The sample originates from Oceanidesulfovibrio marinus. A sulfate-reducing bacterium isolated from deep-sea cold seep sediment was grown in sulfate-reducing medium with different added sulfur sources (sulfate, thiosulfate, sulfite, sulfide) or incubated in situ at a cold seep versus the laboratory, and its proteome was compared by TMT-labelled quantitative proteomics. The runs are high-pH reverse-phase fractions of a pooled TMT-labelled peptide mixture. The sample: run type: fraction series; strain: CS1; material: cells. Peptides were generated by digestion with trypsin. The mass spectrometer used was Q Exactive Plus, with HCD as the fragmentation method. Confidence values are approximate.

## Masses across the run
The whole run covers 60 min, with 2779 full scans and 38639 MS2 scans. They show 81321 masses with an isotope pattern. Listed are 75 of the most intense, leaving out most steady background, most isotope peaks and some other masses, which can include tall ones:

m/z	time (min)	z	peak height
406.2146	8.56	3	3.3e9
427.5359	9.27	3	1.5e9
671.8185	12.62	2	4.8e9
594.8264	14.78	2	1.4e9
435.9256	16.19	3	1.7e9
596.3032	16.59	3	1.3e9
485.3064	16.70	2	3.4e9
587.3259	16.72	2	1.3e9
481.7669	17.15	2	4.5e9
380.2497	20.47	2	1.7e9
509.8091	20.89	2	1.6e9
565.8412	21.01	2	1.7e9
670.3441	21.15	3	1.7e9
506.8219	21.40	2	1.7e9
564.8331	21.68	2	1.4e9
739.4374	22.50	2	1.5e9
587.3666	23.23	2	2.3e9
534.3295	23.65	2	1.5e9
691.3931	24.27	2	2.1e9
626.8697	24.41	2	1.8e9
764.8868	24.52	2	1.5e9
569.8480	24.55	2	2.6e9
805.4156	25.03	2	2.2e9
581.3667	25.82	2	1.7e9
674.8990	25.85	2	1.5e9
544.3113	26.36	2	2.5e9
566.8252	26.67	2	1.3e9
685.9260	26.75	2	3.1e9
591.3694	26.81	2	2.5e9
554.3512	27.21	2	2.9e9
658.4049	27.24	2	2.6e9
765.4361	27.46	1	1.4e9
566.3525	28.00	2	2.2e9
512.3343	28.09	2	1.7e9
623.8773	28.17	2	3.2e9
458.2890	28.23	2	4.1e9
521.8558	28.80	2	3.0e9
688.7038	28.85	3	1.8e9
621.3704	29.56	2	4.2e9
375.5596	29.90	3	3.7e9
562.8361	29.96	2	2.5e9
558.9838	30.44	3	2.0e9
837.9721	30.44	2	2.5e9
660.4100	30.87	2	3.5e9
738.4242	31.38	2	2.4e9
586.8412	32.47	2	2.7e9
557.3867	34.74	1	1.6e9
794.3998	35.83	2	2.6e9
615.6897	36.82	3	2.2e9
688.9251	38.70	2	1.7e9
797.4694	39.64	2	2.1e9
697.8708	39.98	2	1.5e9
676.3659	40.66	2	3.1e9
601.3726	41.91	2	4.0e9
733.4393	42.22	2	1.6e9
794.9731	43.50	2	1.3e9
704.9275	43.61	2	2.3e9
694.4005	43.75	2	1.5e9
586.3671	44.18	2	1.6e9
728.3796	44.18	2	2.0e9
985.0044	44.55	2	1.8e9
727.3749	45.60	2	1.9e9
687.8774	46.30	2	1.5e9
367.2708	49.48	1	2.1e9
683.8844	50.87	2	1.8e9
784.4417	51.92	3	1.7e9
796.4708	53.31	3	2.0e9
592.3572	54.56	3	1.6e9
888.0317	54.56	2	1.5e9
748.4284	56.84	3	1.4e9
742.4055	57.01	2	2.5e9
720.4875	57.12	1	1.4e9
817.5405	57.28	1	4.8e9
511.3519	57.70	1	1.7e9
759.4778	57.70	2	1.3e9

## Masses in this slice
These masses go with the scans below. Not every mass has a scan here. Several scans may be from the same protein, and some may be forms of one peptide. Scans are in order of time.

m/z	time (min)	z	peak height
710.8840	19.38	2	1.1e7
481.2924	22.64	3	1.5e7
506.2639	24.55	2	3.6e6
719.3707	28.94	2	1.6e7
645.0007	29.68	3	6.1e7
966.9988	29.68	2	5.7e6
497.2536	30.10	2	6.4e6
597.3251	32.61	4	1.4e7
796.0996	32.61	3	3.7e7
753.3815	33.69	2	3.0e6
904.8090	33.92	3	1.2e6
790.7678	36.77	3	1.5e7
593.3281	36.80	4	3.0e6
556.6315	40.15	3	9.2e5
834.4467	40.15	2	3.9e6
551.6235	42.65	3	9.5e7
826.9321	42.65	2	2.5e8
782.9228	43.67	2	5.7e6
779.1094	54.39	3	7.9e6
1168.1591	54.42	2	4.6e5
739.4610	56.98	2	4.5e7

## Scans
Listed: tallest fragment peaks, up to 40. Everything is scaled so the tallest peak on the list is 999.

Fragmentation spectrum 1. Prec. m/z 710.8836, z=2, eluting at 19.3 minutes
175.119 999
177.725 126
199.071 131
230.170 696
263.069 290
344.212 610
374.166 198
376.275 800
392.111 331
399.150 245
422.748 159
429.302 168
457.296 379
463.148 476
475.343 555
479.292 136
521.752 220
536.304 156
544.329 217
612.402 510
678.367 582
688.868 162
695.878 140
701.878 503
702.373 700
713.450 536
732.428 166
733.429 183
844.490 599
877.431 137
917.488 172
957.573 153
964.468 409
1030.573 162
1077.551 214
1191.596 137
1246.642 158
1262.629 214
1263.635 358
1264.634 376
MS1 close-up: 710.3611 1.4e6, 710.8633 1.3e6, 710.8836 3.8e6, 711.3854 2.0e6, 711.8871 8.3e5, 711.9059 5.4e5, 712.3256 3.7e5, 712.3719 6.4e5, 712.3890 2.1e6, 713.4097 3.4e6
Peak assignments: {"175.119": "y1", "702.373": "precursor-17^2", "230.170": "tag ion", "344.212": "b1", "701.878": "precursor-18^2", "964.468": "y10", "457.296": "b2", "544.329": "b3", "1077.551": "y11", "374.166": "y3-17", "917.488": "b8", "429.302": "a2", "1030.573": "b9", "1246.642": "b11", "877.431": "y9"}
First choice: [+229.1629]-NLSAGSTGLSER (prob. 99%)

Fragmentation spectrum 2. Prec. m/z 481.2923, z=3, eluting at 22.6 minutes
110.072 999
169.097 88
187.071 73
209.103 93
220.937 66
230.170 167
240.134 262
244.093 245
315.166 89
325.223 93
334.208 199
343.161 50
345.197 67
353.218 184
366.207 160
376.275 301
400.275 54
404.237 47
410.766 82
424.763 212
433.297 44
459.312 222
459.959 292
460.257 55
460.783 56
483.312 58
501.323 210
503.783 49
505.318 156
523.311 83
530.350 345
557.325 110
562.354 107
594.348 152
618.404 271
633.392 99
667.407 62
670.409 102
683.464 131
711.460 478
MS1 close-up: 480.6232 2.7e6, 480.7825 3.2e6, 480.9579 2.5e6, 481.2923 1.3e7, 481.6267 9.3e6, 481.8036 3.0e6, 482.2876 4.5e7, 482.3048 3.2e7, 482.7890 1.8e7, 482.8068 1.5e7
Peak assignments: {"110.072": "imm H", "711.460": "b5", "530.350": "y3-64", "376.275": "y1", "459.959": "precursor-64^3", "459.312": "y2-64", "424.763": "b6^2", "501.323": "b3", "334.208": "y4-64^2", "230.170": "tag ion", "366.207": "y4^2", "594.348": "y3", "683.464": "a5", "209.103": "internal-HA", "523.311": "y2", "667.407": "y4-64", "483.312": "b3-18", "400.275": "b2"}
First choice: [+229.1629]-GITPLHAM[+15.9949]K[+229.1629] (prob. 99%)

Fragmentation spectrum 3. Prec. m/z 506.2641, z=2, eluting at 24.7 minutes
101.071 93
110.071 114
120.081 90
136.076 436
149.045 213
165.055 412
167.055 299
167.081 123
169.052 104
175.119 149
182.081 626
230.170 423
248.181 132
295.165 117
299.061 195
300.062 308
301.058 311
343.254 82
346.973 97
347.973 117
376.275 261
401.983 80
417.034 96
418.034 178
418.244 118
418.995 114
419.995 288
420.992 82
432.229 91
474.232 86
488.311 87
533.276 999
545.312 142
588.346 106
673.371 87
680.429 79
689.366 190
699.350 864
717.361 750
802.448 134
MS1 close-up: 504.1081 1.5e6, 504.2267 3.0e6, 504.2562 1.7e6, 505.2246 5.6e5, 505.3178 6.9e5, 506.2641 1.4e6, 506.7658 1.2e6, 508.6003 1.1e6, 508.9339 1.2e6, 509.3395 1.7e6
Peak assignments: {"533.276": "b3", "699.350": "b5-18", "717.361": "b5", "182.081": "y1", "136.076": "imm Y", "230.170": "tag ion", "689.366": "a5", "295.165": "y2"}
First choice: [+229.1629]-TSDPSIY (prob. 95%)

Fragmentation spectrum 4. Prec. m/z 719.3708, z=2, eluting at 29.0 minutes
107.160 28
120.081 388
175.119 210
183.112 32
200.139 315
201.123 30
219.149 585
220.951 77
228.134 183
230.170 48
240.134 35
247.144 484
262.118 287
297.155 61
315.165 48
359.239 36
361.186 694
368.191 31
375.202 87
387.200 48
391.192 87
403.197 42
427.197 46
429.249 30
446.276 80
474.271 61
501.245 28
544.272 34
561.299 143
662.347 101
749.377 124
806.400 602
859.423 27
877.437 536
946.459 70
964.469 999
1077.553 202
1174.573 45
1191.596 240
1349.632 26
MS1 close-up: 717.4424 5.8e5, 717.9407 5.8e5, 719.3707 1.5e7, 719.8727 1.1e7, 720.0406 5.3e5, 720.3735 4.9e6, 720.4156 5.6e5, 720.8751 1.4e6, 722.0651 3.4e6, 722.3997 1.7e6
Relative to scan 1, the neutral mass is about 16.97 Da heavier. Shared peaks include that scan's y1, y10 and y11. Moved by the same mass: that scan's b1 to 361.186 (b3 here), b2 to 474.271 (b4 here), b3 to 561.299 (b5 here).
Peak assignments: {"964.469": "y10", "361.186": "b3", "806.400": "y8", "219.149": "a2", "877.437": "b9", "247.144": "b2", "120.081": "imm F", "200.139": "internal-NL-28", "262.118": "internal-FN", "1191.596": "y12", "175.119": "y1", "1077.553": "y11", "228.134": "internal-NL", "561.299": "b5", "749.377": "y7", "662.347": "y6", "375.202": "internal-FNL", "391.192": "y3", "446.276": "a4", "946.459": "y10-18", "474.271": "b4", "297.155": "internal-NLS-18", "315.165": "internal-NLS", "1174.573": "y12-17", "544.272": "b5-17", "183.112": "internal-LS-18", "201.123": "internal-LS", "859.423": "b9-18"}
First choice: VFNLSAGSTGLSER (prob. 99%)

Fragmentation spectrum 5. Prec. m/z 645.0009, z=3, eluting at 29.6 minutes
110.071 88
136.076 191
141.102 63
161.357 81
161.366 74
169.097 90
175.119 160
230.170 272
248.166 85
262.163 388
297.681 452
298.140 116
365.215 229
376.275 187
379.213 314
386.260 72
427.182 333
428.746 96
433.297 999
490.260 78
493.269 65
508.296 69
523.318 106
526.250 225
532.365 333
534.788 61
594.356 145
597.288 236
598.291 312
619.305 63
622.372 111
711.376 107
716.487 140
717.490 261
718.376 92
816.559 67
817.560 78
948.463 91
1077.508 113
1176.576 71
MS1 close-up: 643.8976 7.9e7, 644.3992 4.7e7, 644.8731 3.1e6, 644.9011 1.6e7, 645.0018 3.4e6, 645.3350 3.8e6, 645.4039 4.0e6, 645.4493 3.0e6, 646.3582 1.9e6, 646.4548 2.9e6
Peak assignments: {"297.681": "b4^2", "262.163": "b3^2", "379.213": "b5^2", "230.170": "tag ion", "136.076": "imm Y", "175.119": "y1", "594.356": "b4", "1077.508": "y9", "523.318": "b3", "428.746": "b6^2", "718.376": "y6", "948.463": "y8", "110.071": "imm H", "490.260": "y4", "386.260": "b2", "1176.576": "y10", "493.269": "b7^2", "619.305": "y5", "534.788": "b8-18^2"}
First choice: [+229.1629]-GVHAYVETEVESIDR (prob. 99%)

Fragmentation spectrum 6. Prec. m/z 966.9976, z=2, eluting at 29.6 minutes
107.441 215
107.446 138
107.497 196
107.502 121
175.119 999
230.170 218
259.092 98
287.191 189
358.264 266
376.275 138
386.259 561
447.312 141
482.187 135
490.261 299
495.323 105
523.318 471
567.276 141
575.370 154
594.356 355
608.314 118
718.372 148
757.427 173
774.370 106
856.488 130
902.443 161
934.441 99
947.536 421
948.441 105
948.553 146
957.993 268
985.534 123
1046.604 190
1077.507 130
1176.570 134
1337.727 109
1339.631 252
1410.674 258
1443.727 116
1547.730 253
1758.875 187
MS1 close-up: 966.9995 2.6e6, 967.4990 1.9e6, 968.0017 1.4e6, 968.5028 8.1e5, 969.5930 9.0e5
Same neutral mass as scan 5, at another charge and at about the same time. The peaks in common include scan 5's b2, b3, b4, y1, y4, y6, y9 and y10.
Peak assignments: {"175.119": "y1", "386.259": "b2", "523.318": "b3", "594.356": "b4", "490.261": "y4", "957.993": "precursor-18^2", "358.264": "a2", "1410.674": "y12", "1547.730": "y13", "1339.631": "y11", "230.170": "tag ion", "287.191": "b1", "1758.875": "b14", "718.372": "y6", "1176.570": "y10", "856.488": "b6", "1077.507": "y9", "985.534": "b7", "608.314": "b9^2", "1443.727": "b11", "774.370": "y13^2", "495.323": "a3"}
First choice: [+229.1629]-GVHAYVETEVESIDR (prob. 99%)

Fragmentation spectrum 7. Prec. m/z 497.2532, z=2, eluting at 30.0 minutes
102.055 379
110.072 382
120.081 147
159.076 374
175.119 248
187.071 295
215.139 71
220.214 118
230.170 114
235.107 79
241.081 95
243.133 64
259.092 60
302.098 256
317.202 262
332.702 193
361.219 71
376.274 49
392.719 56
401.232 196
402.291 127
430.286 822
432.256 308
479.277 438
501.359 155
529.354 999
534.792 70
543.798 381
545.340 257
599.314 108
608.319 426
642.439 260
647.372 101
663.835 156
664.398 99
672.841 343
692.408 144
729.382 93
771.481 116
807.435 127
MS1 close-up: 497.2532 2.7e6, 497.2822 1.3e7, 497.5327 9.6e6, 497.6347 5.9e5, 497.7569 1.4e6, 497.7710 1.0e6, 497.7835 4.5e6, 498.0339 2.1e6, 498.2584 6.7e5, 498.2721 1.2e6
Peak assignments: {"159.076": "a2", "432.256": "y4", "187.071": "b2", "545.340": "y5", "302.098": "b3", "175.119": "y1", "120.081": "imm F", "692.408": "y6", "807.435": "y7", "361.219": "y3"}
First choice: DADFLASVR (prob. 99%)

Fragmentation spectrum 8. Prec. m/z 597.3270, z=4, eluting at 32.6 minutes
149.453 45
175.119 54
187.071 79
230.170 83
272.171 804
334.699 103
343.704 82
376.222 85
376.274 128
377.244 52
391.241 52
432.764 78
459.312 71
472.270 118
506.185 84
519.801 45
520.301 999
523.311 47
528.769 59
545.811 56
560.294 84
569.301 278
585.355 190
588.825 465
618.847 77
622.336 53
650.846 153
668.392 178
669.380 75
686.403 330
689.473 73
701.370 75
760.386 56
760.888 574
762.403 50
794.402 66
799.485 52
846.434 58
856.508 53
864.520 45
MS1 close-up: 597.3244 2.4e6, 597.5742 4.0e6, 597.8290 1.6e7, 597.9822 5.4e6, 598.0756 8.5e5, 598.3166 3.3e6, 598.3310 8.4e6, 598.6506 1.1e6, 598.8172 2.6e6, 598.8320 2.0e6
Peak assignments: {"686.403": "b5", "585.355": "b4", "668.392": "b5-18", "650.846": "y10^2", "376.274": "y1", "472.270": "b3", "230.170": "tag ion", "618.847": "y10-64^2", "701.370": "y11^2", "669.380": "b5-17", "459.312": "y2-64", "794.402": "y13^2", "528.769": "y7-17^2", "846.434": "y5", "622.336": "y9^2", "856.508": "b7", "799.485": "b6", "762.403": "y13-64^2", "523.311": "y2"}
First choice: [+229.1629]-NAGLTIGETGGIQVDAHM[+15.9949]K[+229.1629] (prob. 99%)

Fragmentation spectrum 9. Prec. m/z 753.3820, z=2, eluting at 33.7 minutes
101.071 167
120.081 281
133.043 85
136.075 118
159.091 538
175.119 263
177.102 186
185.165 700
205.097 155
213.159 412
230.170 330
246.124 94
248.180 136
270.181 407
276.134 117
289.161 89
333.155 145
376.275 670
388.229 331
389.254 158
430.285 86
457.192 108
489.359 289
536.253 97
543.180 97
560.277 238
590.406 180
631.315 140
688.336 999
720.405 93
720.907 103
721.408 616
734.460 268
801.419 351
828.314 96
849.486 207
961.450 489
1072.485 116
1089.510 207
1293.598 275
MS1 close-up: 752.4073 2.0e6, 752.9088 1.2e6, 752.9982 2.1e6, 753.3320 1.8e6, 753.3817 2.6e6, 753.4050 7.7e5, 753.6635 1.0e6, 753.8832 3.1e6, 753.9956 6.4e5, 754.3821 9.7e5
Peak assignments: {"688.336": "y7", "185.165": "a2", "961.450": "y9", "213.159": "b2", "270.181": "b3", "801.419": "y8", "388.229": "y3", "120.081": "imm F", "1293.598": "y12", "175.119": "y1", "560.277": "y5", "1089.510": "y10", "177.102": "internal-GF-28", "101.071": "imm Q", "205.097": "internal-GF", "333.155": "internal-GFQ", "631.315": "y6", "276.134": "internal-FQ", "1072.485": "y10-17", "536.253": "y10-18^2", "289.161": "y2", "133.043": "imm C(cam)"}
First choice: VLGFQC[+57.0215]IGAGDVNR (prob. 99%)

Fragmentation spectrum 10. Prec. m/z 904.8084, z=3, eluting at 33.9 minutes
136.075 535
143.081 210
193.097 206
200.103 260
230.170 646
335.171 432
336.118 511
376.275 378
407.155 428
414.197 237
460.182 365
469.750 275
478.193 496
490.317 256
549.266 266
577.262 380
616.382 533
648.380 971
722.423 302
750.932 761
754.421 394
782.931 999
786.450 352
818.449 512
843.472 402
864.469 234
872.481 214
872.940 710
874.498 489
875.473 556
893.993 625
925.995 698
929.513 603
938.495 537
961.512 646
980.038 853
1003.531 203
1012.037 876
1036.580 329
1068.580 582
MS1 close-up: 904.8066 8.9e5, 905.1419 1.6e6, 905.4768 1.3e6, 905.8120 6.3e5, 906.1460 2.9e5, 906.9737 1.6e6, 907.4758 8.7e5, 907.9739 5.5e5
Peak assignments: {"782.931": "y11^2", "648.380": "y8^2", "1012.037": "y16^2", "980.038": "y16-64^2", "750.932": "y11-64^2", "925.995": "y14^2", "230.170": "tag ion", "961.512": "y15^2", "893.993": "y14-64^2", "929.513": "y15-64^2", "1068.580": "y17^2", "875.473": "y13^2", "938.495": "y7", "136.075": "imm Y", "616.382": "y8-64^2", "818.449": "y12^2", "336.118": "internal-GYD", "478.193": "b5", "874.498": "y7-64", "407.155": "internal-AGYD", "843.472": "y13-64^2", "754.421": "y10^2", "577.262": "b6", "376.275": "y1", "460.182": "b5-18", "786.450": "y12-64^2", "1036.580": "y17-64^2", "722.423": "y10-64^2", "469.750": "y7^2", "549.266": "a6", "200.103": "b3", "490.317": "y3", "143.081": "b2", "1003.531": "y16-17^2"}
First choice: AAGYDVLTATNAGPDK[+229.1629]PGFM[+15.9949]GGK[+229.1629] (prob. 90%); AAGYDVLTATNAGPDK[+229.1629]P[+15.9949]GFMGGK[+229.1629] (prob. 5%)
These differ only in where the modification sits.

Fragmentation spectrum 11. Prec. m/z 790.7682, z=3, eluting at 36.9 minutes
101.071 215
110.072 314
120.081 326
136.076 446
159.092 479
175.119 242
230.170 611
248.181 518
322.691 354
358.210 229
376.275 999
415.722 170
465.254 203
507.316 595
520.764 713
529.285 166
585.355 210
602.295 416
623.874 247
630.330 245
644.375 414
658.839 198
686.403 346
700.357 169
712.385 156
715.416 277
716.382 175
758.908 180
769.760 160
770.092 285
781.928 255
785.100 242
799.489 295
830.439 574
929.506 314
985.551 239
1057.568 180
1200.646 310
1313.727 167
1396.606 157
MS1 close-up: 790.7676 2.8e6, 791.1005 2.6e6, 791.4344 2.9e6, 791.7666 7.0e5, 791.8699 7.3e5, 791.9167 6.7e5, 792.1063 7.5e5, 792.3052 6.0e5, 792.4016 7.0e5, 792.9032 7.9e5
Compared with scan 8, this peptide measures about 16.00 Da lighter. Shared peaks include scan 8's b4, b5, b6 and y1. Moved by the same mass: scan 8's y2 to 507.316, y5 to 830.439.
Peak assignments: {"376.275": "y1", "230.170": "tag ion", "507.316": "y2", "830.439": "y5", "644.375": "y3", "322.691": "y3^2", "686.403": "b5", "110.072": "imm H", "929.506": "y6", "1200.646": "b11", "799.489": "b6", "715.416": "y4", "985.551": "b8", "358.210": "y4^2", "101.071": "imm Q", "585.355": "b4", "465.254": "y6^2", "1057.568": "y7", "415.722": "y5^2", "1313.727": "b12", "529.285": "y7^2"}
First choice: [+229.1629]-NAGLTIGETGGIQVDAHMK[+229.1629] (prob. 99%)

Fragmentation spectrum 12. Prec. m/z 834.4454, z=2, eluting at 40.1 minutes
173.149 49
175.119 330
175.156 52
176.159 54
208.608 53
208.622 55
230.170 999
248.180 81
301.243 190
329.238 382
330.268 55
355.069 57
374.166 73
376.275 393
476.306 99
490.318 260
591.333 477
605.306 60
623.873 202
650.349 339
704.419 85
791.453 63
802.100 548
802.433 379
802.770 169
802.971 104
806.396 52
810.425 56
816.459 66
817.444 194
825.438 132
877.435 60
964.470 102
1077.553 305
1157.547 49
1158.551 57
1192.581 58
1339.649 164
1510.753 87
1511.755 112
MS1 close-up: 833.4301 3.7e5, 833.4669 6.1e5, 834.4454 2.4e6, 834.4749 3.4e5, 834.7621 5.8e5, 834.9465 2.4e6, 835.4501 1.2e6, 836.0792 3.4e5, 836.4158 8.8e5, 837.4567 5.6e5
Relative to scan 4, the neutral mass is about 230.15 Da heavier. Recurring here: scan 4's y1, y8, y10 and y11. Shifted by that mass: that scan's b3 to 591.333, b4 to 704.419, b5 to 791.453.
Peak assignments: {"230.170": "tag ion", "591.333": "b3", "329.238": "b1", "175.119": "y1", "1077.553": "y11", "301.243": "a1", "1339.649": "y13", "825.438": "precursor-18^2", "964.470": "y10", "476.306": "b2", "704.419": "b4", "374.166": "y3-17", "791.453": "b5", "877.435": "y9", "1192.581": "y12", "806.396": "y8"}
First choice: [+229.1629]-VFN[+0.9840]LSAGSTGLSER (prob. 99%)

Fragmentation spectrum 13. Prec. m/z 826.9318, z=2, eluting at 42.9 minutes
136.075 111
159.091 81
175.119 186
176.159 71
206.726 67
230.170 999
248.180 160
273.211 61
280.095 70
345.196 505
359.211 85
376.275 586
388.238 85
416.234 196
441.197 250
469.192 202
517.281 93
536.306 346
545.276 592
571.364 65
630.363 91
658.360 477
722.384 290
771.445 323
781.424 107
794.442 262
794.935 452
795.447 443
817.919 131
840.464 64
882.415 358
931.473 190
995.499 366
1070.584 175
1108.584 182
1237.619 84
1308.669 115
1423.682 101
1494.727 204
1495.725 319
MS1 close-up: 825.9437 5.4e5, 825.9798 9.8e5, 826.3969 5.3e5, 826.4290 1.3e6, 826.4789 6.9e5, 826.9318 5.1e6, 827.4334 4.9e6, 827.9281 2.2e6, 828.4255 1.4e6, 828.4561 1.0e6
Peak assignments: {"230.170": "tag ion", "545.276": "b3", "376.275": "y1", "345.196": "b1", "658.360": "b4", "995.499": "y5", "882.415": "y4", "536.306": "y2", "771.445": "b5", "722.384": "y3", "416.234": "b2", "931.473": "b6", "1108.584": "y6", "817.919": "precursor-18^2", "1308.669": "y8", "517.281": "a3", "630.363": "a4", "388.238": "a2", "1237.619": "y7", "159.091": "imm W"}
First choice: [+229.1629]-DAEILC[+57.0215]WC[+57.0215]K[+229.1629] (prob. 99%)

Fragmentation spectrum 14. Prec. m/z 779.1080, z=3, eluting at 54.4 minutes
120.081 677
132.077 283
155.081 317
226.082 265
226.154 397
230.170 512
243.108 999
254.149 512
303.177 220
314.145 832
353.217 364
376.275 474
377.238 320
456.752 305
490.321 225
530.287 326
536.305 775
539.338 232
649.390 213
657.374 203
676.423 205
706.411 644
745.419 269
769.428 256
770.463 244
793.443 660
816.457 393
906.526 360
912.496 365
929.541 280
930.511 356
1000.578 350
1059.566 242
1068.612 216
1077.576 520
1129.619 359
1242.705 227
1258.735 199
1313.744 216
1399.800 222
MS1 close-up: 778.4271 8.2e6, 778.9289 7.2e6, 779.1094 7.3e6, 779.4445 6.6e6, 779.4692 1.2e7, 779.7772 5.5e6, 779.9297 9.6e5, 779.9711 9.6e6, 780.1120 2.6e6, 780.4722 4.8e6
Peak assignments: {"536.305": "y2", "120.081": "imm F", "793.443": "y5", "706.411": "y4", "1077.576": "b9", "254.149": "internal-PGV", "230.170": "tag ion", "376.275": "y1", "912.496": "b8-18", "353.217": "internal-PGVV", "906.526": "y6", "930.511": "b8", "745.419": "y12-17^2", "1059.566": "b9-18", "649.390": "y3", "657.374": "b5", "1258.735": "y10"}
First choice: [+229.1629]-AAIGDTATFPGVVLSGIC[+57.0215]K[+229.1629] (prob. 99%)

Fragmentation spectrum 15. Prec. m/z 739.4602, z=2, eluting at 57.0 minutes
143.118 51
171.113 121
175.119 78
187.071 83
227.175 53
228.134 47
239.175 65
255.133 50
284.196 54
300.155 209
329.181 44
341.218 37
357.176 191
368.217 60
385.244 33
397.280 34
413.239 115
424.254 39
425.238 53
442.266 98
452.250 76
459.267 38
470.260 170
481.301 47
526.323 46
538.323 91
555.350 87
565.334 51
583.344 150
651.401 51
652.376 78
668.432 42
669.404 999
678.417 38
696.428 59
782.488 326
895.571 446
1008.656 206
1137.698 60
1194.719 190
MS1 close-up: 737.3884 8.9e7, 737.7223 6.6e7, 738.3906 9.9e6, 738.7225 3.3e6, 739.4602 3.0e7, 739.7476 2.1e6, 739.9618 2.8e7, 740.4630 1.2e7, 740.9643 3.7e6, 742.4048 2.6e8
Peak assignments: {"669.404": "y6", "895.571": "y8", "782.488": "y7", "300.155": "internal-IGE", "1008.656": "y9", "357.176": "internal-GIGE", "1194.719": "y11", "470.260": "b5", "583.344": "b6", "171.113": "b2", "413.239": "internal-IGEI", "442.266": "a5", "555.350": "a6", "187.071": "internal-GE", "652.376": "y6-17", "175.119": "y1", "452.250": "b5-18", "1137.698": "y10", "696.428": "b7", "284.196": "b3", "227.175": "internal-IL", "143.118": "a2", "565.334": "b6-18", "228.134": "internal-NL", "668.432": "a7", "459.267": "y4", "678.417": "b7-18", "341.218": "b4"}
First choice: IGIGEILIPLGNLR (prob. 99%)

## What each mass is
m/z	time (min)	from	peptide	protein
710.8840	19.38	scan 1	[+229.1629]-NLSAGSTGLSER	Pyridine nucleotide-disulfide oxidoreductase (A0ABX6NCM5)
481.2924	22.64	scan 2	[+229.1629]-GITPLHAM[+15.9949]K[+229.1629]	Pyridine nucleotide-disulfide oxidoreductase (A0ABX6NCM5)
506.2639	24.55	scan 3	[+229.1629]-TSDPSIY	Pyridine nucleotide-disulfide oxidoreductase (A0ABX6NCM5)
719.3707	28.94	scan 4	VFNLSAGSTGLSER	Pyridine nucleotide-disulfide oxidoreductase (A0ABX6NCM5)
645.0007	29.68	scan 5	[+229.1629]-GVHAYVETEVESIDR	Pyridine nucleotide-disulfide oxidoreductase (A0ABX6NCM5)
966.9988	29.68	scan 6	[+229.1629]-GVHAYVETEVESIDR	Pyridine nucleotide-disulfide oxidoreductase (A0ABX6NCM5)
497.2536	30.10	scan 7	DADFLASVR	Pyridine nucleotide-disulfide oxidoreductase (A0ABX6NCM5)
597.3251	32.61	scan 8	[+229.1629]-NAGLTIGETGGIQVDAHM[+15.9949]K[+229.1629]	Pyridine nucleotide-disulfide oxidoreductase (A0ABX6NCM5)
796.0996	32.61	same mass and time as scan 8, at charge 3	[+229.1629]-NAGLTIGETGGIQVDAHM[+15.9949]K[+229.1629]	Pyridine nucleotide-disulfide oxidoreductase (A0ABX6NCM5)
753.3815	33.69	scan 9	VLGFQC[+57.0215]IGAGDVNR	Pyridine nucleotide-disulfide oxidoreductase (A0ABX6NCM5)
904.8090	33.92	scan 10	AAGYDVLTATNAGPDK[+229.1629]PGFM[+15.9949]GGK[+229.1629] (site uncertain)	Pyridine nucleotide-disulfide oxidoreductase (A0ABX6NCM5)
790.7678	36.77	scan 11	[+229.1629]-NAGLTIGETGGIQVDAHMK[+229.1629]	Pyridine nucleotide-disulfide oxidoreductase (A0ABX6NCM5)
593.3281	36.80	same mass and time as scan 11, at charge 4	[+229.1629]-NAGLTIGETGGIQVDAHMK[+229.1629]	Pyridine nucleotide-disulfide oxidoreductase (A0ABX6NCM5)
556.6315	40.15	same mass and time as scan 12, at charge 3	[+229.1629]-VFN[+0.9840]LSAGSTGLSER	Pyridine nucleotide-disulfide oxidoreductase (A0ABX6NCM5)
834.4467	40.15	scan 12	[+229.1629]-VFN[+0.9840]LSAGSTGLSER	Pyridine nucleotide-disulfide oxidoreductase (A0ABX6NCM5)
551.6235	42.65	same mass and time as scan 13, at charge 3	[+229.1629]-DAEILC[+57.0215]WC[+57.0215]K[+229.1629]	Pyridine nucleotide-disulfide oxidoreductase (A0ABX6NCM5)
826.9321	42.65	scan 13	[+229.1629]-DAEILC[+57.0215]WC[+57.0215]K[+229.1629]	Pyridine nucleotide-disulfide oxidoreductase (A0ABX6NCM5)
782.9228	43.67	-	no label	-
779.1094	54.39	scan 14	[+229.1629]-AAIGDTATFPGVVLSGIC[+57.0215]K[+229.1629]	Pyridine nucleotide-disulfide oxidoreductase (A0ABX6NCM5)
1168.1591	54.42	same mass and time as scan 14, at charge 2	[+229.1629]-AAIGDTATFPGVVLSGIC[+57.0215]K[+229.1629]	Pyridine nucleotide-disulfide oxidoreductase (A0ABX6NCM5)
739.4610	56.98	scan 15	IGIGEILIPLGNLR	Pyridine nucleotide-disulfide oxidoreductase (A0ABX6NCM5)

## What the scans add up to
- Scans 1, 2, 3, 4, 5, 6, 7, 8, 9, 10, 11, 12, 13, 14 and 15: 12 peptides of Pyridine nucleotide-disulfide oxidoreductase (E8L03_03750, A0ABX6NCM5). These scans cover residues 80-94, 137-154, 264-289, 325-357, 361-383, 398-411, 496-509 and 520-528 of its 564 residues.